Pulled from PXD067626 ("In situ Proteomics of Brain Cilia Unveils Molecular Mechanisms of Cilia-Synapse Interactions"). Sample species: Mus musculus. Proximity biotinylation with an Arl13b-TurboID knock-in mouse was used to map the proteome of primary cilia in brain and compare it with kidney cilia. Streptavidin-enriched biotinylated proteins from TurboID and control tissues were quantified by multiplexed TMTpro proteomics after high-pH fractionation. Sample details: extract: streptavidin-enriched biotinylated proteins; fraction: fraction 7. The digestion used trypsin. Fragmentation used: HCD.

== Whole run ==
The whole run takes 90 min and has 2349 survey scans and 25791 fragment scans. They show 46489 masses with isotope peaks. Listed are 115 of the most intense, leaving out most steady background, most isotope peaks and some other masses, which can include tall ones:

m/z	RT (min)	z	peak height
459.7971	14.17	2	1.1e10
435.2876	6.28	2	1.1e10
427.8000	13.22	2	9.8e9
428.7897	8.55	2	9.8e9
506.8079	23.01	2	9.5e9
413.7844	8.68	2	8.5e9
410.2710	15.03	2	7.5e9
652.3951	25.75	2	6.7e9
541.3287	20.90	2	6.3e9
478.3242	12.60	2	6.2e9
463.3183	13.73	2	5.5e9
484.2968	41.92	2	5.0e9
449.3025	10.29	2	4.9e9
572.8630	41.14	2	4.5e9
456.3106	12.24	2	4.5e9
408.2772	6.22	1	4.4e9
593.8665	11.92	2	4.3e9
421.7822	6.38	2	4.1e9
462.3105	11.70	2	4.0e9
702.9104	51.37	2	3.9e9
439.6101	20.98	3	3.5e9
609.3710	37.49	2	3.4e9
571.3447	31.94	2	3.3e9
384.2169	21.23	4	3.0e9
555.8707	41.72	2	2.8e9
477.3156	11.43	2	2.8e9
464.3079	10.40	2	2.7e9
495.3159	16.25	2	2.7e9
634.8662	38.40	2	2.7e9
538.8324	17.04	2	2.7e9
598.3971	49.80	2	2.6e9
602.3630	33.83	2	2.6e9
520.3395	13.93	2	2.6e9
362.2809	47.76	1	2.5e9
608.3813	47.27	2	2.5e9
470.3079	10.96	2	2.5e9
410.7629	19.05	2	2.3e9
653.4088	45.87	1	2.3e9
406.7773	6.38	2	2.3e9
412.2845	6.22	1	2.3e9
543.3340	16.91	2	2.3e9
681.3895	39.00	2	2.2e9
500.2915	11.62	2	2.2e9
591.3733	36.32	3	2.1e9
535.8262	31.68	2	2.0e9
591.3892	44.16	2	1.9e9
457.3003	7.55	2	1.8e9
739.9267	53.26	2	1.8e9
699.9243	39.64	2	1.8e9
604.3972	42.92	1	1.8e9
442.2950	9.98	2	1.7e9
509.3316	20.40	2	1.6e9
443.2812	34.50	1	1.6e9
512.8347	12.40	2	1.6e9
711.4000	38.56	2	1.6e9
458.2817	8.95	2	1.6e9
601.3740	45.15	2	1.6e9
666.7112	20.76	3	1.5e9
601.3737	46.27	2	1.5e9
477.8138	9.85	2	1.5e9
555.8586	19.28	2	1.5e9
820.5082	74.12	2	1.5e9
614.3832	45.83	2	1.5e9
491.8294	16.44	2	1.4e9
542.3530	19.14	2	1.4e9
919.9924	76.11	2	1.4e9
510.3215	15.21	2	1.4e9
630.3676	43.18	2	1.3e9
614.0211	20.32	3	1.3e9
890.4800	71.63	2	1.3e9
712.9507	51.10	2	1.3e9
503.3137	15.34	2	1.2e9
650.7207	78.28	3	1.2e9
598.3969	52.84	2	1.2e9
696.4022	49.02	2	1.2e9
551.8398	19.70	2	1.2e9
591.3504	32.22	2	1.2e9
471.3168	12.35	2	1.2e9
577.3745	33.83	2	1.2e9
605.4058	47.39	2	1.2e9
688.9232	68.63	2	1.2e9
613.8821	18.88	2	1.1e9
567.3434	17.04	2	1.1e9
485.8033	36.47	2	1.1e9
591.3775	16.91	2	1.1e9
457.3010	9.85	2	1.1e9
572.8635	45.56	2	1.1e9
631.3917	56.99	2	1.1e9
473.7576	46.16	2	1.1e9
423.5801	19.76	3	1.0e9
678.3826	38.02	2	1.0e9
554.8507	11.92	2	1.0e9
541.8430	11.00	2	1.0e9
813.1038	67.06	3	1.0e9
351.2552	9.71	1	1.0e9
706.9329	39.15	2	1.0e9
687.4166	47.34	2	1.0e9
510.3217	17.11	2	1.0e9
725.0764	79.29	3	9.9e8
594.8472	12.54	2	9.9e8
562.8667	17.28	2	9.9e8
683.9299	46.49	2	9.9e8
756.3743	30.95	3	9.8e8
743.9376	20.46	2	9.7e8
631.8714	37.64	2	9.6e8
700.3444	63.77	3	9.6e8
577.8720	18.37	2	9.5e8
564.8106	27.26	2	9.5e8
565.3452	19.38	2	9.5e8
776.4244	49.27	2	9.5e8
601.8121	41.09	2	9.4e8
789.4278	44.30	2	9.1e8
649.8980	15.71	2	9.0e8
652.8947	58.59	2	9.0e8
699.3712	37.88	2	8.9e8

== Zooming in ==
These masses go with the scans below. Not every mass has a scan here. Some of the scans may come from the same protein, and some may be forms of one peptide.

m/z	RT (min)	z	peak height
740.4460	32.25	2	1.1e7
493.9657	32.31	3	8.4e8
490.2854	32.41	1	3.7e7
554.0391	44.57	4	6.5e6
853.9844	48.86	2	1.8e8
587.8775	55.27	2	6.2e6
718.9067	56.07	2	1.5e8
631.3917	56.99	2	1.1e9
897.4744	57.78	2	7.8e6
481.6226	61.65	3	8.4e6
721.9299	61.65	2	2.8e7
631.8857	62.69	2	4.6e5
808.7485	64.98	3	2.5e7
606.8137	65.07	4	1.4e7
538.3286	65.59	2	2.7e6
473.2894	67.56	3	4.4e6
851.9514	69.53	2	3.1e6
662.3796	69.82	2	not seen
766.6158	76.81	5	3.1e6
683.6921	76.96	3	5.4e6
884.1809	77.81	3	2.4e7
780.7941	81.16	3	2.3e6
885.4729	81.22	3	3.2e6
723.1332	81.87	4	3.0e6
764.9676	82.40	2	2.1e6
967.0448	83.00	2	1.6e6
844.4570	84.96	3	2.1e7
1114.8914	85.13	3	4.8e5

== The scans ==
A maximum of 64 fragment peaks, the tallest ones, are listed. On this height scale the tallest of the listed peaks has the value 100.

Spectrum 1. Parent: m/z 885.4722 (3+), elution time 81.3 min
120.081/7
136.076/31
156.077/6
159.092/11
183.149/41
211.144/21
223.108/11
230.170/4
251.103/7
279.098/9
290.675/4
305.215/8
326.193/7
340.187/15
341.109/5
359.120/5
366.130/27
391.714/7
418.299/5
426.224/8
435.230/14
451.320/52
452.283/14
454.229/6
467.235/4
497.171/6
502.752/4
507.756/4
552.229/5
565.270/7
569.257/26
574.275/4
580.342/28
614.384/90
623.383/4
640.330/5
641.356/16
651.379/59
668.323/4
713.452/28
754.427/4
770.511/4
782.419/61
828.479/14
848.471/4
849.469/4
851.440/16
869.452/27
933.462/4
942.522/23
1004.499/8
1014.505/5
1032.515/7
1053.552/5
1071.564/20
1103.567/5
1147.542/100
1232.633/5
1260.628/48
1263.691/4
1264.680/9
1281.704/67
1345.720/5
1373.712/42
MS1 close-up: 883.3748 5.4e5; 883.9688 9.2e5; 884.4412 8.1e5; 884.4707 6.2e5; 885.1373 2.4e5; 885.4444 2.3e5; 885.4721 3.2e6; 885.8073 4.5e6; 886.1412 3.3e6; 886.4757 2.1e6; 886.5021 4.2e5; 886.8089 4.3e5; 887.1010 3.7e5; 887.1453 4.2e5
Suggested sequence: (+304.21)-FQAMSYDLLPIENDVYK(+304.21) (almost certain)
From: Syntaxin-binding protein 1 (Stxbp1, O08599)
Assignments: 1147.54 is b7; 614.38 is y2; 1281.70 is y8; 782.42 is b4; 651.38 is b3; 451.32 is y1; 1260.63 is b8; 1373.71 is b9; 183.15 is internal LP-CO; 136.08 is imm Y; 713.45 is y3; 580.34 is b2; 366.13 is internal SYD; 869.45 is b5; 569.26 is internal PIEND; 942.52 is y5; 211.14 is internal LP; 1071.56 is y6; 851.44 is b5-H2O; 641.36 is y8^2; 340.19 is internal PIE; 452.28 is b1; 828.48 is y4; 223.11 is internal SY-CO; 1264.68 is y8-NH3; 279.10 is internal YD; 305.22 is whole tag; 120.08 is imm F; 1032.52 is b6; 251.10 is internal SY; 454.23 is internal PIEN; 497.17 is internal MSYD; 1232.63 is a8; 1014.51 is b6-H2O; 1345.72 is a9; 341.11 is internal END-H2O; 1053.55 is y6-H2O; 359.12 is internal END; 754.43 is a4; 623.38 is a3; 1263.69 is y8-H2O; 668.32 is internal PIENDV

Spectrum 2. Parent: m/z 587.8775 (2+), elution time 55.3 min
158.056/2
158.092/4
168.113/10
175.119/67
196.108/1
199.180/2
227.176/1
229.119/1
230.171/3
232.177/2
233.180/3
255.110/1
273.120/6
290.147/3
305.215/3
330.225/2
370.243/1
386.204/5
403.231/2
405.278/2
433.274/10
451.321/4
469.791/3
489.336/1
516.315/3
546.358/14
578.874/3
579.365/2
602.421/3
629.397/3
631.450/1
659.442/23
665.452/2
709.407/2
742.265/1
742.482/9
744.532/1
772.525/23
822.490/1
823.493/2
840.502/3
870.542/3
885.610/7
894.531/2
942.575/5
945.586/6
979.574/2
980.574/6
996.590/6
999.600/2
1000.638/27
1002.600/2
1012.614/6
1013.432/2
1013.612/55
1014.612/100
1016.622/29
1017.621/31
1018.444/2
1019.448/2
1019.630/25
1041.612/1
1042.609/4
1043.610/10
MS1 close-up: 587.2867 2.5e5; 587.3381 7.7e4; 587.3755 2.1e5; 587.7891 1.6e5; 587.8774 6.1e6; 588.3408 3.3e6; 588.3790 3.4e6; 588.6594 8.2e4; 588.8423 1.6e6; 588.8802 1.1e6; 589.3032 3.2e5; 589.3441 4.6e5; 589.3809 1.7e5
Suggested sequence: (+304.21)-QLLILDR (highly likely); else (+304.21)-QLLIIDR (less likely)
From: Syntaxin-binding protein 1 (Stxbp1, O08599) (or a close relative)
Assignments for the leading candidate: 175.12 is y1; 1000.64 is b6; 659.44 is b3; 772.53 is b4; 546.36 is b2; 433.27 is b1; 742.48 is y6; 885.61 is b5; 273.12 is y2-NH3; 386.20 is y3-NH3; 158.09 is y1-NH3; 629.40 is y5; 578.87 is parent-H2O^2; 290.15 is y2; 516.32 is y4; 305.22 is whole tag; 579.37 is parent-NH3^2; 403.23 is y3; 405.28 is a1; 631.45 is a3; 744.53 is a4

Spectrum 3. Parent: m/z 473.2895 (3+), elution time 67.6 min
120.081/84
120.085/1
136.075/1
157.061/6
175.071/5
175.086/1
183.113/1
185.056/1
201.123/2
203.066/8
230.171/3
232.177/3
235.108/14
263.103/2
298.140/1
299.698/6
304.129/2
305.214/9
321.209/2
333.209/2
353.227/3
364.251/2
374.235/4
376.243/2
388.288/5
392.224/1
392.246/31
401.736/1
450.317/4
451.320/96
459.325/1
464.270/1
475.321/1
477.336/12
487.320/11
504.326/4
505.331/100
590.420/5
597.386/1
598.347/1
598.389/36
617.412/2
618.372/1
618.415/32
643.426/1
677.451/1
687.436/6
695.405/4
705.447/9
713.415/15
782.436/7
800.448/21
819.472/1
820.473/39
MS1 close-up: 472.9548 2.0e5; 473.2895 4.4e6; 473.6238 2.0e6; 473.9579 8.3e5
Suggested sequence: (+304.21)-SLISDFK(+304.21) (almost certain)
From: Syntaxin-binding protein 1 (Stxbp1, O08599) (or a close relative)
Assignments: 505.33 is b2; 451.32 is y1; 120.08 is imm F; 820.47 is b5; 598.39 is y2; 618.42 is b3; 392.25 is b1; 800.45 is y4; 713.42 is y3; 235.11 is internal DF-CO; 477.34 is a2; 487.32 is b2-H2O; 305.21 is whole tag; 705.45 is b4; 203.07 is internal SD; 782.44 is y4-H2O; 299.70 is y2^2; 687.44 is b4-H2O; 590.42 is a3; 175.07 is internal SD-CO; 695.41 is y3-H2O; 263.10 is internal DF; 364.25 is a1; 201.12 is internal IS; 185.06 is internal SD-H2O; 677.45 is a4; 183.11 is internal IS-H2O

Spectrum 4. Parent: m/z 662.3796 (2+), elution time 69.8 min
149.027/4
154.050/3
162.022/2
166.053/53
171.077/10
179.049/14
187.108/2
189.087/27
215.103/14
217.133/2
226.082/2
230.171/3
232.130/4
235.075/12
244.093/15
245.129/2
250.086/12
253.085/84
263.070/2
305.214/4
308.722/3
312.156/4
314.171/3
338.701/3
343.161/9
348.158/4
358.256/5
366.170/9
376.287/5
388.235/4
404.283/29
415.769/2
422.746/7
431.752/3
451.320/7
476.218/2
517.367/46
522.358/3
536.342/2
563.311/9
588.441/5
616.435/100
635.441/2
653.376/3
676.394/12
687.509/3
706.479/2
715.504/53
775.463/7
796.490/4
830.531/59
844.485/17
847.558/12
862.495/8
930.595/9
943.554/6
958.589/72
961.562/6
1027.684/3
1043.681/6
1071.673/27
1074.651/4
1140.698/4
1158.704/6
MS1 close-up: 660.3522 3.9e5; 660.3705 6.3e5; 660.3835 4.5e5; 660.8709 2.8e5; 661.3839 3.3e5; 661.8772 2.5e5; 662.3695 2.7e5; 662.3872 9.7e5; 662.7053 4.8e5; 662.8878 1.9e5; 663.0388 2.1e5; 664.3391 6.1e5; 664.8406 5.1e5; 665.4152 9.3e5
Suggested sequence: (+304.21)-VLVVDQLSM(+15.99) (almost certain)
From: Syntaxin-binding protein 1 (Stxbp1, O08599)
Assignments: 616.44 is b3; 253.09 is y2; 958.59 is b6; 830.53 is b5; 166.05 is y1; 715.50 is b4; 517.37 is b2; 404.28 is b1; 189.09 is y2-CH4SO; 1071.67 is b7; 244.09 is internal DQ; 215.10 is internal VD; 235.08 is y2-H2O; 343.16 is internal VDQ; 930.60 is a6; 366.17 is y3; 1158.70 is b8; 1043.68 is a7; 376.29 is a1; 588.44 is a3; 348.16 is y3-H2O; 1140.70 is b8-H2O; 305.21 is whole tag; 314.17 is internal VVD; 687.51 is a4; 653.38 is parent-H2O^2; 187.11 is internal VD-CO; 476.22 is y4-H2O

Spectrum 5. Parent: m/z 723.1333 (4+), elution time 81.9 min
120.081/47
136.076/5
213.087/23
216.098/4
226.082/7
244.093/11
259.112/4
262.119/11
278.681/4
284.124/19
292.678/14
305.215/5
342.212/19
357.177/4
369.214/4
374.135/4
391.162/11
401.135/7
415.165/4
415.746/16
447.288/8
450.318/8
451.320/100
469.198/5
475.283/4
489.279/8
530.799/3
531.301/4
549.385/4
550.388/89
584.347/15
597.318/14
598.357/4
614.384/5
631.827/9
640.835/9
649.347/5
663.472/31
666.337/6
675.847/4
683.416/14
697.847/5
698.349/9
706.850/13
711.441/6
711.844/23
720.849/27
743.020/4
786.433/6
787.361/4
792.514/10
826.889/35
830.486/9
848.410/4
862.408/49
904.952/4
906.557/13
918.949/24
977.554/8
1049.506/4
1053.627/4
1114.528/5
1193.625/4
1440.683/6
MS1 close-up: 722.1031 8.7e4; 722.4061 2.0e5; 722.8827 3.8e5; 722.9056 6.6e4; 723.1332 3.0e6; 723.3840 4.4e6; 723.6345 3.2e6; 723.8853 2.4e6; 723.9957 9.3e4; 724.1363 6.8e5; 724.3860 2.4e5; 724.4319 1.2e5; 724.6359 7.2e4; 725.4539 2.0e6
Suggested sequence: (+304.21)-AAHVFFTDSC(+57.02)PDALFNELVK(+304.21) (almost certain)
From: Syntaxin-binding protein 1 (Stxbp1, O08599)
Assignments: 451.32 is y1; 550.39 is y2; 862.41 is b13^2; 120.08 is imm F; 826.89 is b12^2; 663.47 is y3; 720.85 is b10^2; 918.95 is b14^2; 213.09 is internal PD; 711.84 is b10-H2O^2; 284.12 is internal PDA; 342.21 is b4^2; 415.75 is b5^2; 584.35 is b3; 683.42 is b4; 292.68 is b3^2; 597.32 is b8^2; 906.56 is y5; 244.09 is internal NE; 391.16 is internal FNE; 262.12 is internal FN; 792.51 is y4; 830.49 is b5; 631.83 is b9-H2O^2; 640.84 is b9^2; 489.28 is b6^2; 977.55 is b6; 447.29 is b2; 226.08 is internal NE-H2O; 1440.68 is b10; 305.22 is whole tag; 357.18 is internal NEL; 1193.63 is b8; 1053.63 is y6; 216.10 is internal NE-CO; 531.30 is b7-H2O^2 iso1; 1049.51 is b16^2; 530.80 is b7-H2O^2

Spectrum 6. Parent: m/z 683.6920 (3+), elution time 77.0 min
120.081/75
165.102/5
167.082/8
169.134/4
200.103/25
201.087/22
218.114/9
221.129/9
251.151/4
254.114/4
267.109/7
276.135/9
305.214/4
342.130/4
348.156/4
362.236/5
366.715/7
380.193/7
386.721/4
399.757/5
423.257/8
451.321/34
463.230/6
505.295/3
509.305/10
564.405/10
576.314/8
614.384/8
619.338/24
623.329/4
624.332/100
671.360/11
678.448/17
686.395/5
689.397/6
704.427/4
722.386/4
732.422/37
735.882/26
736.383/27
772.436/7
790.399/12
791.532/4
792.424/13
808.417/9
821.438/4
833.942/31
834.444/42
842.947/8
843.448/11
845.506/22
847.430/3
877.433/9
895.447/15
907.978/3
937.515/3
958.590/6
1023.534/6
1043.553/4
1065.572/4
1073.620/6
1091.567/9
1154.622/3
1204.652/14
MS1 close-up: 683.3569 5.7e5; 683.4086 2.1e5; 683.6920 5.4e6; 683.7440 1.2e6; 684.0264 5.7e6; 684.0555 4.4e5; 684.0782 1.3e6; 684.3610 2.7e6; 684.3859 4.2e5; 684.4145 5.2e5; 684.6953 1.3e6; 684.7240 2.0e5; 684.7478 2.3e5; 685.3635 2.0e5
Suggested sequence: (+304.21)-GFDPSSPVLHELTFQA (almost certain)
From: Syntaxin-binding protein 1 (Stxbp1, O08599)
Assignments: 624.33 is b3; 120.08 is imm F; 834.44 is b13-H2O^2 iso1; 833.94 is b13-H2O^2; 736.38 is b11^2 iso1; 735.88 is b11^2; 200.10 is y2-H2O; 201.09 is y2-NH3; 895.45 is b6; 1204.65 is b9; 792.42 is b12^2; 790.40 is b5-H2O; 843.45 is b13^2 iso1; 671.36 is b10^2; 509.31 is b2; 808.42 is b5; 877.43 is b6-H2O; 1091.57 is b8; 276.14 is internal FQ; 218.11 is y2; 576.31 is internal PVLHE; 842.95 is b13^2; 380.19 is internal LHE; 267.11 is internal HE; 689.40 is internal PVLHEL; 362.24 is b1; 305.21 is whole tag; 348.16 is y3-NH3; 251.15 is internal LH; 1154.62 is y10

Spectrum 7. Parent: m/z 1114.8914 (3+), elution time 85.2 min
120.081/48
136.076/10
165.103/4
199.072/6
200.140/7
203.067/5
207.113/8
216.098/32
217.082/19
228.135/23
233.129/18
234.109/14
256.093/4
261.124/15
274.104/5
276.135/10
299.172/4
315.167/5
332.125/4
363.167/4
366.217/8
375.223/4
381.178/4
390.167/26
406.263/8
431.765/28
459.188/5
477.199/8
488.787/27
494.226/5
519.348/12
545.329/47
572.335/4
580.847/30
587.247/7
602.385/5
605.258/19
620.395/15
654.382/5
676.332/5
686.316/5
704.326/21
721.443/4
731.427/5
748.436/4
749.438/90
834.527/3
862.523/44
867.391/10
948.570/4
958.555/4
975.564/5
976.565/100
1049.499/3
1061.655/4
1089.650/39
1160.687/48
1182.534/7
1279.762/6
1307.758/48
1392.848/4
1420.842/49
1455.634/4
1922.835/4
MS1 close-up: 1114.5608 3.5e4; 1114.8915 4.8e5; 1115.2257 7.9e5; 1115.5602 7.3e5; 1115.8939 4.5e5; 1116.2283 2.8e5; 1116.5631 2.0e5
Suggested sequence: (+304.21)-TLTEINIAFLPYESQVYSLDSADSFQS (highly likely)
From: Syntaxin-binding protein 1 (Stxbp1, O08599)
Assignments: 976.57 is b6; 749.44 is b4; 1420.84 is b10; 120.08 is imm F; 1160.69 is b8; 1307.76 is b9; 862.52 is b5; 1089.65 is b7; 216.10 is y2-H2O; 390.17 is internal PYE; 228.14 is internal IN; 704.33 is internal PYESQV; 605.26 is internal PYESQ; 217.08 is y2-NH3; 233.13 is internal PY-CO; 261.12 is internal PY; 620.40 is b3; 234.11 is y2; 519.35 is b2; 136.08 is imm Y; 276.14 is internal FQ; 477.20 is internal PYES; 406.26 is b1; 200.14 is internal IN-CO; 1279.76 is a9; 731.43 is b4-H2O; 274.10 is internal DSA; 203.07 is internal DS; 602.39 is b3-H2O; 315.17 is internal SQV; 1061.66 is a7; 958.56 is b6-H2O; 1922.84 is y17; 256.09 is internal DSA-H2O; 948.57 is a6; 721.44 is a4; 299.17 is internal NIA; 1392.85 is a10; 381.18 is y3; 363.17 is y3-H2O; 834.53 is a5

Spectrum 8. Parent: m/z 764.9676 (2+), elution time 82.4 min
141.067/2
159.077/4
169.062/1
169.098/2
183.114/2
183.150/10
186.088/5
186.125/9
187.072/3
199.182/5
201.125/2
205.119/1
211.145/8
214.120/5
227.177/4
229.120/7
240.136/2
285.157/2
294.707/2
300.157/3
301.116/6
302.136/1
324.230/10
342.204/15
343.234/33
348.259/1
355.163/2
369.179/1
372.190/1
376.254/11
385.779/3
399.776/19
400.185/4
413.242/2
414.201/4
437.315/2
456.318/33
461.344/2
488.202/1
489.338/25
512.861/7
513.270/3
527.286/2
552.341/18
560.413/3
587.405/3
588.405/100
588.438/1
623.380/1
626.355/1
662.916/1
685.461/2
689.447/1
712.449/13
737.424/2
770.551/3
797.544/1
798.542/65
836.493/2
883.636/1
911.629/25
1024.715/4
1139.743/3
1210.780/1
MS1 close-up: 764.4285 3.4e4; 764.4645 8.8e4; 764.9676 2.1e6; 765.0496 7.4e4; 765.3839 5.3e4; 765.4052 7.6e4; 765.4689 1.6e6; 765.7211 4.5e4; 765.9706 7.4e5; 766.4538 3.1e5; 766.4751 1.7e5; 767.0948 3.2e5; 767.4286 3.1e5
Suggested sequence: (+304.21)-AIVPILLDANVS (almost certain)
From: Syntaxin-binding protein 1 (Stxbp1, O08599)
Assignments: 588.41 is b3; 798.54 is b5; 489.34 is b2; 911.63 is b6; 552.34 is internal PILLD; 342.20 is internal LLD; 376.25 is b1; 324.23 is internal PIL; 183.15 is internal PI-CO; 186.13 is internal NV-CO; 211.15 is internal PI; 229.12 is internal LD; 301.12 is internal DAN; 199.18 is internal IL-CO; 186.09 is internal AN; 214.12 is internal NV; 227.18 is internal IL; 159.08 is internal DA-CO; 414.20 is internal LDAN; 1024.72 is b7; 400.19 is internal DANV; 1139.74 is b8; 770.55 is a5; 300.16 is internal LDA; 187.07 is internal DA; 560.41 is a3; 685.46 is b4; 285.16 is internal ANV; 461.34 is a2; 201.13 is internal LD-CO; 437.32 is internal PILL; 413.24 is internal LLDA; 348.26 is a1; 488.20 is y5-NH3; 205.12 is y2; 623.38 is internal PILLDA; 302.14 is y3-NH3; 1210.78 is b9; 372.19 is y4-H2O; 883.64 is a6

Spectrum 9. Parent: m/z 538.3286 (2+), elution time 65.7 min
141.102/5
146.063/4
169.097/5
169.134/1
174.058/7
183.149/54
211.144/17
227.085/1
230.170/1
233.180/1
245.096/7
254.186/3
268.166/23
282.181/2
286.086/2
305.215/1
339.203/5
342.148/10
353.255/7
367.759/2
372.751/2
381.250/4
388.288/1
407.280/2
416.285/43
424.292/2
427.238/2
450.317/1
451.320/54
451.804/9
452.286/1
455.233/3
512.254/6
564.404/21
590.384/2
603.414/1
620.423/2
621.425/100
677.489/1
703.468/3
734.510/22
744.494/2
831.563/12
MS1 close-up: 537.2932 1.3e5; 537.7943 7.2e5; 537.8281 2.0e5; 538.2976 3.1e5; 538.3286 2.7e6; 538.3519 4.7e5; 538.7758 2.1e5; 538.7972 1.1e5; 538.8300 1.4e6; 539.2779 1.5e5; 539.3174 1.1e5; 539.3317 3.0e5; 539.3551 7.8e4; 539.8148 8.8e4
Suggested sequence: (+42.01)-MAPIGLK(+304.21) (almost certain)
From: Syntaxin-binding protein 1 (Stxbp1, O08599) (or a close relative)
Assignments: 621.43 is y3; 183.15 is internal PI-CO; 451.32 is y1; 416.29 is y5^2; 268.17 is internal PIG; 734.51 is y4; 564.40 is y2; 211.14 is internal PI; 831.56 is y5; 342.15 is b3; 451.80 is y6^2; 174.06 is b1; 245.10 is b2; 512.25 is b5; 339.20 is internal APIG; 169.10 is internal AP; 141.10 is internal AP-CO; 381.25 is internal PIGL; 146.06 is a1; 455.23 is b4; 367.76 is y4^2; 282.18 is internal API; 427.24 is a4; 305.22 is whole tag; 227.09 is b2-H2O; 603.41 is y3-H2O

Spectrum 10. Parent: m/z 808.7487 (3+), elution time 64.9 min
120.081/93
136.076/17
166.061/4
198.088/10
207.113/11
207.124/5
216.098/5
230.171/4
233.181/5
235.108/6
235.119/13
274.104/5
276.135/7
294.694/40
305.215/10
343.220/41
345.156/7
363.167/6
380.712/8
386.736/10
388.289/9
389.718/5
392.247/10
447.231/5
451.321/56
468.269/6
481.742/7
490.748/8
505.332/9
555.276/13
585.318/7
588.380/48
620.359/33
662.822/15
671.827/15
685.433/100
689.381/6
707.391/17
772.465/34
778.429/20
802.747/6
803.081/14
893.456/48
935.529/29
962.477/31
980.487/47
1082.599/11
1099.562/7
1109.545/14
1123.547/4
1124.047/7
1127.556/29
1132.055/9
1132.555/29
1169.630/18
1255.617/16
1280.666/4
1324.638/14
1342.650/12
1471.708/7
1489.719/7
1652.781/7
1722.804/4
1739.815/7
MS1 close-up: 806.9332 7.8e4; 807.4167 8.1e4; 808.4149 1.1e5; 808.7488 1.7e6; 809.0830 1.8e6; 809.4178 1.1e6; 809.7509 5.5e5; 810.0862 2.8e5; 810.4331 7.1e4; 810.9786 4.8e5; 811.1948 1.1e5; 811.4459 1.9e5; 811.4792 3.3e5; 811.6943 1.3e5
Suggested sequence: (+304.21)-SLDSADSFQSFYSPHK(+304.21) (almost certain)
From: Syntaxin-binding protein 1 (Stxbp1, O08599)
Assignments: 685.43 is y3; 120.08 is imm F; 451.32 is y1; 893.46 is b6; 588.38 is y2; 980.49 is b7; 343.22 is y3^2; 294.69 is y2^2; 772.47 is y4; 620.36 is b3; 962.48 is b7-H2O; 935.53 is y5; 1127.56 is b8; 778.43 is b5; 1169.63 is y7; 707.39 is b4; 136.08 is imm Y; 1255.62 is b9; 803.08 is parent-NH3^3; 1109.55 is b8-H2O; 1324.64 is b10-H2O; 235.12 is internal PH; 1342.65 is b10; 207.11 is internal SF-CO; 1082.60 is y6; 305.22 is whole tag; 386.74 is y4^2; 198.09 is internal QS-H2O; 392.25 is b1; 505.33 is b2; 345.16 is internal SFQ-H2O; 1739.82 is b13; 276.14 is internal FQ; 1099.56 is a8; 1652.78 is b12; 585.32 is y7^2; 1489.72 is b11; 1471.71 is b11-H2O; 468.27 is y5^2; 235.11 is internal SF; 802.75 is parent-H2O^3; 689.38 is b4-H2O; 363.17 is internal SFQ; 216.10 is internal QS; 207.12 is internal PH-CO; 274.10 is internal DSA; 1280.67 is y8-NH3

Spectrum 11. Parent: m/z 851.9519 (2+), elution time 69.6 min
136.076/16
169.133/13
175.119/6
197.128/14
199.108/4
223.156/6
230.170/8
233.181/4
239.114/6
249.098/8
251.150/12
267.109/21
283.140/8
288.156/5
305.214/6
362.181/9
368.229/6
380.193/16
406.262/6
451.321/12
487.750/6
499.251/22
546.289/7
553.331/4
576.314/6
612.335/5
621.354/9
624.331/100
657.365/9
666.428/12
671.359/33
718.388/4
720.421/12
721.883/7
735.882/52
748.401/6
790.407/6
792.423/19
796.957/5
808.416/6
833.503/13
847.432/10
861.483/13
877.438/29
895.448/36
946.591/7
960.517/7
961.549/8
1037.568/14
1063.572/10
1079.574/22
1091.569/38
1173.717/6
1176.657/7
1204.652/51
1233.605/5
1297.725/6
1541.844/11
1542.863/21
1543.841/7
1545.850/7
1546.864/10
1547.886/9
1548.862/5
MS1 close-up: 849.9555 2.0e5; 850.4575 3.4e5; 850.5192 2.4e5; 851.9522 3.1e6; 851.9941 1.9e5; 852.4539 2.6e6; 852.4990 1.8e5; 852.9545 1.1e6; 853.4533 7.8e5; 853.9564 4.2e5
Compared with scan 6, this peptide measures about 346.16 Da lighter. The peaks in common include scan 6's b3, b5, b6, b8, b9, b10^2, b11^2 and b12^2.
Suggested sequence: (+304.21)-GFDPSSPVLHELT (almost certain)
From: Syntaxin-binding protein 1 (Stxbp1, O08599)
Assignments: 624.33 is b3; 735.88 is b11^2; 1204.65 is b9; 1091.57 is b8; 895.45 is b6; 671.36 is b10^2; 877.44 is b6-H2O; 499.25 is y4; 1079.57 is y10; 267.11 is internal HE; 792.42 is b12^2; 380.19 is internal LHE; 197.13 is internal PV; 169.13 is internal PV-CO; 251.15 is internal LH; 1063.57 is a8; 362.18 is internal LHE-H2O; 249.10 is internal HE-H2O; 1176.66 is a9; 808.42 is b5; 239.11 is internal HE-CO; 576.31 is internal PVLHE; 223.16 is internal LH-CO; 305.21 is whole tag; 790.41 is b5-H2O; 612.34 is y5

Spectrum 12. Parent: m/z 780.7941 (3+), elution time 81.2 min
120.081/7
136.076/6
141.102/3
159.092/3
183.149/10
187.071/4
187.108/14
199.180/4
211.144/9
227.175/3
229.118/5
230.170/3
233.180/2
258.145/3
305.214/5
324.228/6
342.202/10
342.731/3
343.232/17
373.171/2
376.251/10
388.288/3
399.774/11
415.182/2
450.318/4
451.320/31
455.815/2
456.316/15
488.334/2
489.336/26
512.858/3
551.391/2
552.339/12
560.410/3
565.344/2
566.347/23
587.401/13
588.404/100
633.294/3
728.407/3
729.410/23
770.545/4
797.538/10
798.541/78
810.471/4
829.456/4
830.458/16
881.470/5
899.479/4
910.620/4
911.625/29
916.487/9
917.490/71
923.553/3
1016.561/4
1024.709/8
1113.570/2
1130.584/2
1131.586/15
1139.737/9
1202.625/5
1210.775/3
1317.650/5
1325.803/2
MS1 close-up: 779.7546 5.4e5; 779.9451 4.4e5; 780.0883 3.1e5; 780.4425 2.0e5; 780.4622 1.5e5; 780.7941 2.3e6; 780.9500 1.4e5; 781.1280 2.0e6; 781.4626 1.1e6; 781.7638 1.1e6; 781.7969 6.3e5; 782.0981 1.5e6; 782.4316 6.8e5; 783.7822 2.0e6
Relative to scan 8, the neutral mass is about 811.44 Da heavier. The peaks in common include that scan's b1, b2, b3, b5, b6, b7, b8 and b9. Moved by the same mass: scan 8's y2 to 1016.56 (y6 here).
Suggested sequence: (+304.21)-AIVPILLDANVSTYDK(+304.21) (almost certain)
From: Syntaxin-binding protein 1 (Stxbp1, O08599)
Assignments: 588.40 is b3; 798.54 is b5; 917.49 is y5; 451.32 is y1; 911.63 is b6; 489.34 is b2; 729.41 is y3; 566.35 is y2; 830.46 is y4; 187.11 is internal VS; 552.34 is internal PILLD; 342.20 is internal LLD; 376.25 is b1; 183.15 is internal PI-CO; 1139.74 is b8; 211.14 is internal PI; 1024.71 is b7; 136.08 is imm Y; 324.23 is internal PIL; 229.12 is internal LD; 305.21 is whole tag; 770.55 is a5; 1016.56 is y6; 187.07 is internal DA; 199.18 is internal IL-CO; 899.48 is y5-H2O; 560.41 is a3; 1210.78 is b9; 227.18 is internal IL; 1113.57 is y7-NH3

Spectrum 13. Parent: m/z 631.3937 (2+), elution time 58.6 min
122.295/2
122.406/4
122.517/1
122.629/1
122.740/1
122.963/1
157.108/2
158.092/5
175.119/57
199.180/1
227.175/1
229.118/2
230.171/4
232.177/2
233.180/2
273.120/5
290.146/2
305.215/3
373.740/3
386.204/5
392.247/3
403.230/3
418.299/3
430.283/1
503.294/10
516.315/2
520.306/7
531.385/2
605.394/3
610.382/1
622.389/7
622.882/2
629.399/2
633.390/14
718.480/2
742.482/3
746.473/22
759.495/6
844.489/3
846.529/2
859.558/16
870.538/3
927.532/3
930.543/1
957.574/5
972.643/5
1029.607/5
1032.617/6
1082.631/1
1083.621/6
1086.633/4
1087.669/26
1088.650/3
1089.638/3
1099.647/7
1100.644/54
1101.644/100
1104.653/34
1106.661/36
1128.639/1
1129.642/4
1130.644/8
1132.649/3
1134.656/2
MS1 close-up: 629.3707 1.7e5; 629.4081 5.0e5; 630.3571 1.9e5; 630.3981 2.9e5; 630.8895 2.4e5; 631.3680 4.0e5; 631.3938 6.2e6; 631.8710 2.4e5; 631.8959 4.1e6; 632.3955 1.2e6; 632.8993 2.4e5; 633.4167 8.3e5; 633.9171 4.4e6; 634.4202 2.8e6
Compared with scan 2, this peptide measures about 87.03 Da heavier. Shared peaks include scan 2's y1, y2, y3, y4, y5 and y6. Moved by the same mass: that scan's b1 to 520.31 (b2 here), b2 to 633.39 (b3 here), b3 to 746.47 (b4 here), b4 to 859.56 (b5 here), b5 to 972.64 (b6 here).
Suggested sequence: (+304.21)-SQLLILDR (more likely than not); else (+304.21)-SQLLIIDR (less likely)
From: Syntaxin-binding protein 1 (Stxbp1, O08599) (or a close relative)
Assignments for the leading candidate: 175.12 is y1; 1087.67 is b7; 746.47 is b4; 859.56 is b5; 633.39 is b3; 520.31 is b2; 622.39 is parent-H2O^2; 273.12 is y2-NH3; 386.20 is y3-NH3; 158.09 is y1-NH3; 972.64 is b6; 392.25 is b1; 870.54 is y7; 742.48 is y6; 605.39 is a3; 305.22 is whole tag; 403.23 is y3; 629.40 is y5; 516.32 is y4; 290.15 is y2; 157.11 is y1-H2O; 622.88 is parent-NH3^2; 718.48 is a4

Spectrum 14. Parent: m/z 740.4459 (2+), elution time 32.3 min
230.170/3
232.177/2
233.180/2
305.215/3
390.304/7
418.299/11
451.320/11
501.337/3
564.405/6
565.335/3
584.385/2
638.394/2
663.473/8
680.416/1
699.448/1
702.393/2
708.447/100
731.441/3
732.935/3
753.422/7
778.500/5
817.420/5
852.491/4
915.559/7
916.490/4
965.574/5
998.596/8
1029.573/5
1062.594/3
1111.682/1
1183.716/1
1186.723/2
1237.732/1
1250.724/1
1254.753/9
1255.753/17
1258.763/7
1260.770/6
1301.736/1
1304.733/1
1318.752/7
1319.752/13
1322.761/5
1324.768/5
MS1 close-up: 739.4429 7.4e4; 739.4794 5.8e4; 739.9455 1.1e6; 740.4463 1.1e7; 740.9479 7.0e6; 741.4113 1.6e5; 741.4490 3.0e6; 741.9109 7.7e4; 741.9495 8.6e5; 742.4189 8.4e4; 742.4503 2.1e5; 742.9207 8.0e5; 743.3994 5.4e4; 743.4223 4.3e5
Suggested sequence: (+304.21)-IM(+15.99)HDVIK(+304.21) (almost certain)
From: Syntaxin-binding protein 1 (Stxbp1, O08599)
Assignments: 708.45 is parent-CH4SO^2; 451.32 is y1; 418.30 is b1; 663.47 is y3; 998.60 is y6-CH4SO; 390.30 is a1; 753.42 is b4-CH4SO; 915.56 is y5; 564.41 is y2; 778.50 is y4; 1029.57 is b6; 965.57 is b6-CH4SO; 817.42 is b4; 852.49 is b5-CH4SO; 916.49 is b5; 1062.59 is y6; 731.44 is parent-H2O^2; 305.22 is whole tag; 565.34 is b2; 501.34 is b2-CH4SO; 638.39 is b3-CH4SO; 702.39 is b3

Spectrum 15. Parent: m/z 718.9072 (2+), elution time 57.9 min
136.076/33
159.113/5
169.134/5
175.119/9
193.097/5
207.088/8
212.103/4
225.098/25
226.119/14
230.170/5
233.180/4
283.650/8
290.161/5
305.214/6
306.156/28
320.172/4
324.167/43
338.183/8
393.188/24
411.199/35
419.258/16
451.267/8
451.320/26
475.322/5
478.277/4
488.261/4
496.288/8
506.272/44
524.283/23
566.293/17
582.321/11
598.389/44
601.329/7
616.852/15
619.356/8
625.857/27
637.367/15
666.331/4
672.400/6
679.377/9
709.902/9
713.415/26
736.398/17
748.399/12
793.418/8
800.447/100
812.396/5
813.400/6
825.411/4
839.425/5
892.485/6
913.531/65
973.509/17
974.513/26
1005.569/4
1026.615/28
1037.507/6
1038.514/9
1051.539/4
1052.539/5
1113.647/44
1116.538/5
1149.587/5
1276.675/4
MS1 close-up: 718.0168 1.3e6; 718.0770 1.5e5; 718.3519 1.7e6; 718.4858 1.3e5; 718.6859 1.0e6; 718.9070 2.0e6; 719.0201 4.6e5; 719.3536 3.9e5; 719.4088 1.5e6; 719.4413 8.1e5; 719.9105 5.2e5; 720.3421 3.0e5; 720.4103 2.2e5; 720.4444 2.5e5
Compared with scan 3, this peptide measures about 18.95 Da heavier. The peaks in common include that scan's y1, y2, y3 and y4. Shifted by that mass: scan 3's b1 to 411.20 (b4 here), b2 to 524.28 (b5 here), b3 to 637.37 (b6 here), b5 to 839.43 (b8 here).
Suggested sequence: SVHSLISDFK(+304.21) (almost certain)
From: Syntaxin-binding protein 1 (Stxbp1, O08599)
Assignments: 800.45 is y4; 913.53 is y5; 506.27 is b5-H2O; 1113.65 is y7; 598.39 is y2; 324.17 is b3; 411.20 is b4; 1026.62 is y6; 306.16 is b3-H2O; 625.86 is y8^2; 713.42 is y3; 451.32 is y1; 225.10 is internal HS; 393.19 is b4-H2O; 524.28 is b5; 637.37 is b6; 616.85 is y8-H2O^2; 709.90 is parent-H2O^2; 619.36 is b6-H2O; 451.27 is internal HSLI; 207.09 is internal HS-H2O; 338.18 is internal HSL; 496.29 is a5; 305.21 is whole tag; 839.43 is b8; 159.11 is a2; 320.17 is internal HSL-H2O

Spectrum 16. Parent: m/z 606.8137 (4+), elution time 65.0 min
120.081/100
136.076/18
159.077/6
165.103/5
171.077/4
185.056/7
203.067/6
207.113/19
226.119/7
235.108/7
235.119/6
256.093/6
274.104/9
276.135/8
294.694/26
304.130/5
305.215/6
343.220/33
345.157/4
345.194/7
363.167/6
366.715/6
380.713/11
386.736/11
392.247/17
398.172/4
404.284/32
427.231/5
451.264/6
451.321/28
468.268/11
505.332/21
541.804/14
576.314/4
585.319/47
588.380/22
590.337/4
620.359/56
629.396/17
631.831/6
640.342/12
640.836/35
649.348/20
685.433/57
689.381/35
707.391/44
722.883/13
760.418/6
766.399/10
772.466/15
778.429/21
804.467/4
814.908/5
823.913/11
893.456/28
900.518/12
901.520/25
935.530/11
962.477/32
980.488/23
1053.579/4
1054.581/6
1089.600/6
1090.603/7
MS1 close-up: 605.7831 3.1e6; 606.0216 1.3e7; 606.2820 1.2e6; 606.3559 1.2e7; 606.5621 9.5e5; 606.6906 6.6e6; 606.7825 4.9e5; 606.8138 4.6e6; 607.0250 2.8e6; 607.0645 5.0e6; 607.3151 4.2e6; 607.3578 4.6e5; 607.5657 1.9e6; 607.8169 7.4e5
Same neutral mass as scan 10, in a different charge state and at about the same time. Recurring here: that scan's y2^2, y3, y3^2, y4, y4^2, y5, y5^2 and y7^2.
Suggested sequence: (+304.21)-SLDSADSFQSFYSPHK(+304.21) (almost certain)
From: Syntaxin-binding protein 1 (Stxbp1, O08599)
Assignments: 120.08 is imm F; 685.43 is y3; 620.36 is b3; 585.32 is y7^2; 707.39 is b4; 640.84 is y8-NH3^2; 689.38 is b4-H2O; 343.22 is y3^2; 962.48 is b7-H2O; 893.46 is b6; 451.32 is y1; 294.69 is y2^2; 980.49 is b7; 588.38 is y2; 778.43 is b5; 505.33 is b2; 649.35 is y8^2; 207.11 is internal SF-CO; 136.08 is imm Y; 392.25 is b1; 772.47 is y4; 541.80 is y6^2; 722.88 is y9^2; 640.34 is y8-H2O^2; 386.74 is y4^2; 468.27 is y5^2; 823.91 is y11^2; 935.53 is y5; 766.40 is y10^2; 274.10 is internal DSA; 276.14 is internal FQ; 235.11 is internal SF; 185.06 is internal DS-H2O; 760.42 is b5-H2O; 203.07 is internal DS; 159.08 is internal SA; 235.12 is internal PH; 305.22 is whole tag; 363.17 is internal SFQ; 256.09 is internal DSA-H2O; 814.91 is y11-H2O^2; 345.16 is internal SFQ-H2O; 398.17 is internal SFY; 576.31 is y7-H2O^2

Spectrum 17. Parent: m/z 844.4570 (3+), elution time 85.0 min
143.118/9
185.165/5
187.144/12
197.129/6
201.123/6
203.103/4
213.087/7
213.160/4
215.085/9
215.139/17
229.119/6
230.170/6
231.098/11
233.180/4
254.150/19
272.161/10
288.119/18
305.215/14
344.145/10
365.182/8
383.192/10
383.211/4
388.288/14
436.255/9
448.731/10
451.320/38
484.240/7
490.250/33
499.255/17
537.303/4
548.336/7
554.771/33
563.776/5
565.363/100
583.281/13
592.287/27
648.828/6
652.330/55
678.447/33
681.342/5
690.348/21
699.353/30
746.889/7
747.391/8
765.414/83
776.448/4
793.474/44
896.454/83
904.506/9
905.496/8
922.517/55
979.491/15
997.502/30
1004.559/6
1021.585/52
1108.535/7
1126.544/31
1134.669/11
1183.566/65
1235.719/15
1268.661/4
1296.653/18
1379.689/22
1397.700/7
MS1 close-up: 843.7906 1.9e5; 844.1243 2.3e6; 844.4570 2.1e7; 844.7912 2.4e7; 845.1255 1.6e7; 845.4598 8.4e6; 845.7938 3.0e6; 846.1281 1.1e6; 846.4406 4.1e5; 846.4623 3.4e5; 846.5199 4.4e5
Suggested sequence: (+304.21)-MTDIMTEGITIVEDINK(+304.21) (almost certain)
From: Syntaxin-binding protein 1 (Stxbp1, O08599)
Assignments: 565.36 is y2; 765.41 is b4; 896.45 is b5; 1183.57 is b8; 652.33 is b3; 922.52 is y5; 1021.59 is y6; 793.47 is y4; 451.32 is y1; 678.45 is y3; 1126.54 is b7; 997.50 is b6; 1379.69 is b10-H2O; 254.15 is internal GIT-H2O; 288.12 is internal TEG; 1296.65 is b9; 215.14 is internal IT; 979.49 is b6-H2O; 1235.72 is y8; 305.22 is whole tag; 187.14 is internal IT-CO; 1134.67 is y7; 231.10 is internal TE; 272.16 is internal GIT; 344.15 is internal VED; 904.51 is y5-H2O; 436.26 is b1; 905.50 is y5-NH3; 548.34 is y2-NH3; 1397.70 is b10; 1108.54 is b7-H2O; 213.09 is internal TE-H2O; 1004.56 is y6-NH3; 229.12 is internal DI; 197.13 is internal IT-H2O; 201.12 is internal DI-CO; 185.17 is internal IV-CO; 213.16 is internal IV; 776.45 is y4-NH3; 537.30 is b2; 1268.66 is a9; 203.10 is internal TE-CO

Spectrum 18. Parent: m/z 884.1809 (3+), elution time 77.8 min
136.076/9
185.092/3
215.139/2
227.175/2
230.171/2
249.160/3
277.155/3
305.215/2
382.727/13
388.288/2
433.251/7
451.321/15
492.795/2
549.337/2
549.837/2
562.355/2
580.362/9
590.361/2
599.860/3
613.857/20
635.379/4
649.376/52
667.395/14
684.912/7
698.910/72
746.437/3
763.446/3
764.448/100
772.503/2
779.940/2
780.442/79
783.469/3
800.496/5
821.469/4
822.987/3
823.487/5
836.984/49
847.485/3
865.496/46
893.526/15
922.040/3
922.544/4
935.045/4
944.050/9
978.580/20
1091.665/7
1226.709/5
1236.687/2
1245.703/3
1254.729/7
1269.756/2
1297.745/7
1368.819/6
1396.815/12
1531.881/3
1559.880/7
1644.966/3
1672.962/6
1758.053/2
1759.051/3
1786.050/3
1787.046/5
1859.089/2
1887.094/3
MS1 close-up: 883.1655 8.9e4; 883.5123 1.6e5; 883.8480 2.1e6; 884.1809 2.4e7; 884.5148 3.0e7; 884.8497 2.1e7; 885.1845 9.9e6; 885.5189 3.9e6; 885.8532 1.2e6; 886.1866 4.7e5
Suggested sequence: (+304.21)-REPLPSLEAVYLITPSEK(+304.21) (almost certain)
From: Syntaxin-binding protein 1 (Stxbp1, O08599)
Assignments: 764.45 is y4; 780.44 is b11^2; 698.91 is b10^2; 649.38 is b9^2; 836.98 is b12^2; 865.50 is y5; 613.86 is b8^2; 978.58 is y6; 451.32 is y1; 893.53 is b13^2; 667.40 is y3; 382.73 is y4^2; 1396.82 is b10; 136.08 is imm Y; 944.05 is b14^2; 580.36 is y2; 1091.67 is y7; 433.25 is y5^2; 1254.73 is y8; 1297.75 is b9; 1559.88 is b11; 1368.82 is a10; 1672.96 is b12; 1226.71 is b8; 1787.05 is b13 iso1; 800.50 is b4; 935.05 is b14-H2O^2; 1759.05 is a13 iso1; 249.16 is internal YL-CO; 1887.09 is b14; 1531.88 is a11; 783.47 is b4-NH3; 847.49 is y5-H2O; 185.09 is internal PS; 277.16 is internal YL; 1786.05 is b13; 1644.97 is a12; 746.44 is y4-H2O; 305.22 is whole tag; 590.36 is b2; 215.14 is internal IT; 549.84 is b7^2 iso1; 1758.05 is a13; 1269.76 is a9; 772.50 is a4; 549.34 is b7^2; 227.18 is internal LI; 492.80 is b6^2; 1859.09 is a14; 562.36 is y2-H2O

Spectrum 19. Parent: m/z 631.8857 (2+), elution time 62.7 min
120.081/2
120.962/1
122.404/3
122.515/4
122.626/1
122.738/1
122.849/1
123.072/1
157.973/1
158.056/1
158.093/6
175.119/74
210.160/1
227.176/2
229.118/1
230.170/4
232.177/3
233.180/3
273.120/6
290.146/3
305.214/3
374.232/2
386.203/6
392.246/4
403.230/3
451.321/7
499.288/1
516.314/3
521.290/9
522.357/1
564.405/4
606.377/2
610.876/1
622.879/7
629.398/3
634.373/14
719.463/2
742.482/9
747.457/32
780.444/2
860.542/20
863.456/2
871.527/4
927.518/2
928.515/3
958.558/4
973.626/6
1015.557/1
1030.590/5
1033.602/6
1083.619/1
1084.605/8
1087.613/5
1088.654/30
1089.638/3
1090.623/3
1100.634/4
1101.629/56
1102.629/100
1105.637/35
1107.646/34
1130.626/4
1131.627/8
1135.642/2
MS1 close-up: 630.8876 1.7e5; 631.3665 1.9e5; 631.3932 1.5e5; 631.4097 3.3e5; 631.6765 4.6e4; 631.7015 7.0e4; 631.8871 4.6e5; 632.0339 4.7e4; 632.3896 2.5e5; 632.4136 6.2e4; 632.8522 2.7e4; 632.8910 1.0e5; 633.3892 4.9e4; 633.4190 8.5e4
Relative to scan 2, the neutral mass is about 88.02 Da heavier. Shared peaks include scan 2's y1, y2, y3, y4, y5 and y6. Moved by the same mass: that scan's b1 to 521.29 (b2 here), b2 to 634.37 (b3 here), b3 to 747.46 (b4 here), b4 to 860.54 (b5 here), b5 to 973.63 (b6 here).
Suggested sequence: (+304.21)-SQ(+0.98)LLILDR (highly likely); else (+304.21)-SQ(+0.98)LLIIDR (less likely)
From: Syntaxin-binding protein 1 (Stxbp1, O08599) (or a close relative)
Assignments for the leading candidate: 175.12 is y1; 747.46 is b4; 1088.65 is b7; 860.54 is b5; 634.37 is b3; 742.48 is y6; 521.29 is b2; 622.88 is parent-H2O^2; 273.12 is y2-NH3; 973.63 is b6; 386.20 is y3-NH3; 158.09 is y1-NH3; 392.25 is b1; 871.53 is y7; 290.15 is y2; 403.23 is y3; 516.31 is y4; 629.40 is y5; 305.21 is whole tag; 606.38 is a3; 227.18 is internal LL; 719.46 is a4; 229.12 is internal LD; 499.29 is y4-NH3

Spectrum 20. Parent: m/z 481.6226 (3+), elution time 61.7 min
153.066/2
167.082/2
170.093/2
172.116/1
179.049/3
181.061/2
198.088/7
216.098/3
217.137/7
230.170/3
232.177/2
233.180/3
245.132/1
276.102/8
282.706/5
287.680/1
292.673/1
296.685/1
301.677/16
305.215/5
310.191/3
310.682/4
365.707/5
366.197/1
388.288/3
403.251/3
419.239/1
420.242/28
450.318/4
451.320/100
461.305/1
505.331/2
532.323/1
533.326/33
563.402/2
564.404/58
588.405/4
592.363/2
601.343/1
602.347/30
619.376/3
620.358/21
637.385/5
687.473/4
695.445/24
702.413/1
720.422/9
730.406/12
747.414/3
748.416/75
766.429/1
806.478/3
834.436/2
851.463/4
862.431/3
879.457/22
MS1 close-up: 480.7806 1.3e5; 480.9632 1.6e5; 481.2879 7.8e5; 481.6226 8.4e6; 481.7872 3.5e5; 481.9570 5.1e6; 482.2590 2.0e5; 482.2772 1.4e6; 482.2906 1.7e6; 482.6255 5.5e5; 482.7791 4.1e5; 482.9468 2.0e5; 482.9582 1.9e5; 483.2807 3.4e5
Suggested sequence: (+304.21)-DLSQMLK(+304.21) (highly likely); else (+304.21)-DLSQMIK(+304.21) (less likely)
From: Syntaxin-binding protein 1 (Stxbp1, O08599) (or a close relative)
Assignments for the leading candidate: 451.32 is y1; 748.42 is b4; 564.40 is y2; 533.33 is b2; 602.35 is b3-H2O; 420.24 is b1; 695.45 is y3; 879.46 is b5; 620.36 is b3; 730.41 is b4-H2O; 720.42 is a4; 217.14 is internal ML-CO; 198.09 is internal SQ-H2O; 282.71 is y2^2; 305.22 is whole tag; 851.46 is a5; 862.43 is b5-NH3; 216.10 is internal SQ; 806.48 is y4-NH3; 505.33 is a2; 592.36 is a3; 245.13 is internal ML

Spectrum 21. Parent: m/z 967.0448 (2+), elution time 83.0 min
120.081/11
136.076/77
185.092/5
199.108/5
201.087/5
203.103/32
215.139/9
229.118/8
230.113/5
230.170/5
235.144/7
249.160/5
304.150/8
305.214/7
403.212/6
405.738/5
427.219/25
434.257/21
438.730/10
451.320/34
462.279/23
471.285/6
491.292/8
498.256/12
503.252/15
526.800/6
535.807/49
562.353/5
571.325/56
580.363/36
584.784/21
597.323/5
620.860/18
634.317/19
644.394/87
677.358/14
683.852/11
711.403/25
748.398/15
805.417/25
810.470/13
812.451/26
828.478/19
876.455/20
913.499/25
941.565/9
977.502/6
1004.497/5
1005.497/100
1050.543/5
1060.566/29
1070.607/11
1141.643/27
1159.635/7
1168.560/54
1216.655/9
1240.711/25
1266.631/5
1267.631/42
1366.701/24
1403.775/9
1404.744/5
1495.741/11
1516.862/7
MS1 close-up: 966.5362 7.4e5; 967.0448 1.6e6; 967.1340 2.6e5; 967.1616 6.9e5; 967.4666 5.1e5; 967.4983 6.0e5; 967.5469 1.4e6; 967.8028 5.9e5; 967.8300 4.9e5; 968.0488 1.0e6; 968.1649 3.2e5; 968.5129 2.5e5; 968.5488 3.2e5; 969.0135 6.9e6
Suggested sequence: (+304.21)-EPLPSLEAVYLITPS (almost certain)
From: Syntaxin-binding protein 1 (Stxbp1, O08599)
Assignments: 644.39 is b3; 136.08 is imm Y; 203.10 is y2; 1141.64 is b8; 1240.71 is b9; 427.22 is internal PSLE; 434.26 is b1; 828.48 is b5; 810.47 is b5-H2O; 498.26 is internal PSLEA; 1070.61 is b7; 1403.78 is b10; 941.57 is b6; 304.15 is y3; 1516.86 is b11; 305.21 is whole tag; 185.09 is y2-H2O; 597.32 is internal PSLEAV

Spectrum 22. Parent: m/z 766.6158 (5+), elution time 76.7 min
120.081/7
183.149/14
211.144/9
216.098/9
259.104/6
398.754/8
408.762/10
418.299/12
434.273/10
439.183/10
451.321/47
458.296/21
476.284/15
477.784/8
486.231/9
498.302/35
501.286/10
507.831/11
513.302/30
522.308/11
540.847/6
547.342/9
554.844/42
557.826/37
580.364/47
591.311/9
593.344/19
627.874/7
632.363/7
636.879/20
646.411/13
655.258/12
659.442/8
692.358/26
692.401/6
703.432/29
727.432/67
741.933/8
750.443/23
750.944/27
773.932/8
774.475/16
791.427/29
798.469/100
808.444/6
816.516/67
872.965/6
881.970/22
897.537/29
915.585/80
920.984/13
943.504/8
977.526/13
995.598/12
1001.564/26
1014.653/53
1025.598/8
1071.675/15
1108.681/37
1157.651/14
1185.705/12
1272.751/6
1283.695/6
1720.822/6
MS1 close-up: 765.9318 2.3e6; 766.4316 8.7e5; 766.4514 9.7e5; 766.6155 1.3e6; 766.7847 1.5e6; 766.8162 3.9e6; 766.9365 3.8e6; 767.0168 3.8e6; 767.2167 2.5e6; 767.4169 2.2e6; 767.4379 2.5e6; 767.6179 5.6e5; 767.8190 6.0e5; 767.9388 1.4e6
Suggested sequence: (+304.21)-LIQHAQIPPEDSEIITNM(+15.99)AHLGVPIVTDSTLR (almost certain)
From: Syntaxin-binding protein 1 (Stxbp1, O08599)
Assignments: 554.84 is b7^2; 1108.68 is b7; 498.30 is b6^2; 791.43 is y7; 1001.56 is y9; 692.36 is y6; 881.97 is b13^2; 476.28 is y4; 1157.65 is y11; 920.98 is y17^2; 977.53 is y18^2; 995.60 is b6; 655.26 is internal PPEDSE; 418.30 is b1; 439.18 is internal PPED; 434.27 is b5^2; 501.29 is y9^2; 591.31 is y5; 659.44 is b3; 398.75 is b4^2; 773.93 is b11^2; 943.50 is b23^3; 808.44 is b12-H2O^2; 872.97 is b13-H2O^2

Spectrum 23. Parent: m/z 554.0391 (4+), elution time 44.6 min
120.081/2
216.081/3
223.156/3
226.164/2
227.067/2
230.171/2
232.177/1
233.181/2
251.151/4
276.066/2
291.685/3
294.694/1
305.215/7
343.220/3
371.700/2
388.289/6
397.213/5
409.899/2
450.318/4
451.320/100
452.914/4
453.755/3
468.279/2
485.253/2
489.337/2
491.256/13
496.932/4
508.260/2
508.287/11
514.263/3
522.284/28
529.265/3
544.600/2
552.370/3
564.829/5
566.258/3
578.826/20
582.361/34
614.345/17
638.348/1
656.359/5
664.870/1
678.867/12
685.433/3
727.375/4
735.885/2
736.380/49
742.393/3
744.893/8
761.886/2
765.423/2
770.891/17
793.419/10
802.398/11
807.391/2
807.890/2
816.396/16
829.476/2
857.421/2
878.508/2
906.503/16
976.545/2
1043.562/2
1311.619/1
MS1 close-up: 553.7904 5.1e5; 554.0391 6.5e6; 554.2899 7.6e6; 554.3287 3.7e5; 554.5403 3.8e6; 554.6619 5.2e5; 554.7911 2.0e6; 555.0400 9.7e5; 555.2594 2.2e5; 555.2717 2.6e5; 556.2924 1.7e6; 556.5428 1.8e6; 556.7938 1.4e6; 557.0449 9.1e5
Suggested sequence: (+304.21)-YSTHLHLAEDC(+57.02)MK(+304.21) (almost certain)
From: Syntaxin-binding protein 1 (Stxbp1, O08599)
Assignments: 451.32 is y1; 736.38 is b10^2; 582.36 is y2; 522.28 is b6^2; 578.83 is b7^2; 770.89 is y10-NH3^2; 614.35 is b8^2; 816.40 is b11^2; 906.50 is b5; 491.26 is b10^3; 678.87 is b9^2; 793.42 is b4; 305.22 is whole tag; 397.21 is b4^2; 656.36 is b3; 727.38 is b10-H2O^2; 251.15 is internal HL; 452.91 is b9^3; 453.76 is b5^2; 742.39 is y3; 291.69 is y2^2; 223.16 is internal HL-CO; 807.89 is b11-H2O^2 iso1; 409.90 is b8^3; 807.39 is b11-H2O^2; 878.51 is a5; 276.07 is internal DC(+57.02); 468.28 is b1; 765.42 is a4; 544.60 is b11^3; 1043.56 is b6; 371.70 is y3^2; 226.16 is y1^2; 857.42 is y4; 638.35 is b3-H2O

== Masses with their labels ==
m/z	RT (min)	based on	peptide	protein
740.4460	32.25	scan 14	(+304.21)-IM(+15.99)HDVIK(+304.21)	Stxbp1
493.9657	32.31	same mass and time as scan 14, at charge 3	(+304.21)-IM(+15.99)HDVIK(+304.21)	Stxbp1
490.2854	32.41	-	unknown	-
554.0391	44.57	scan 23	(+304.21)-YSTHLHLAEDC(+57.02)MK(+304.21)	Stxbp1
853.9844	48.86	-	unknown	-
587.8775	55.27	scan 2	(+304.21)-QLLILDR	Stxbp1 (or a close relative)
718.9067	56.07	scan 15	SVHSLISDFK(+304.21)	Stxbp1
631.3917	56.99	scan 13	(+304.21)-SQLLILDR (I or L uncertain)	Stxbp1 (or a close relative)
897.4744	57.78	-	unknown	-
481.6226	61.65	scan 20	(+304.21)-DLSQMLK(+304.21)	Stxbp1 (or a close relative)
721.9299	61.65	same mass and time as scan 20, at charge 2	(+304.21)-DLSQMLK(+304.21)	Stxbp1 (or a close relative)
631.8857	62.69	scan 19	(+304.21)-SQ(+0.98)LLILDR	Stxbp1 (or a close relative)
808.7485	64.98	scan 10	(+304.21)-SLDSADSFQSFYSPHK(+304.21)	Stxbp1
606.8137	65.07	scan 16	(+304.21)-SLDSADSFQSFYSPHK(+304.21)	Stxbp1
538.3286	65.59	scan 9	(+42.01)-MAPIGLK(+304.21)	Stxbp1 (or a close relative)
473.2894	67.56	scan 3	(+304.21)-SLISDFK(+304.21)	Stxbp1 (or a close relative)
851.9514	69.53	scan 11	(+304.21)-GFDPSSPVLHELT	Stxbp1
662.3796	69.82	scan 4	(+304.21)-VLVVDQLSM(+15.99)	Stxbp1
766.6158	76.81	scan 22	(+304.21)-LIQHAQIPPEDSEIITNM(+15.99)AHLGVPIVTDSTLR	Stxbp1
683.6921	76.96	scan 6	(+304.21)-GFDPSSPVLHELTFQA	Stxbp1
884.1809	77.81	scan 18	(+304.21)-REPLPSLEAVYLITPSEK(+304.21)	Stxbp1
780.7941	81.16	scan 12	(+304.21)-AIVPILLDANVSTYDK(+304.21)	Stxbp1
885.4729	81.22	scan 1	(+304.21)-FQAMSYDLLPIENDVYK(+304.21)	Stxbp1
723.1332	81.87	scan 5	(+304.21)-AAHVFFTDSC(+57.02)PDALFNELVK(+304.21)	Stxbp1
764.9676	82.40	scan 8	(+304.21)-AIVPILLDANVS	Stxbp1
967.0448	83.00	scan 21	(+304.21)-EPLPSLEAVYLITPS	Stxbp1
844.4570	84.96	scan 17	(+304.21)-MTDIMTEGITIVEDINK(+304.21)	Stxbp1
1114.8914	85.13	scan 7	(+304.21)-TLTEINIAFLPYESQVYSLDSADSFQS	Stxbp1

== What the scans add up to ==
- Scans 1, 2, 3, 4, 5, 6, 7, 8, 9, 10, 11, 12, 13, 14, 15, 16, 17, 18, 19, 20, 21, 22 and 23: 21 peptides of Syntaxin-binding protein 1 (Stxbp1, O08599). These scans cover residues 1-7, 14-20, 30-38, 47-63, 65-92, 101-120, 129-161, 228-265, 326-332, 344-356, 389-404 and 426-457 of its 594 residues. 5 of the peptides could also come from a close relative.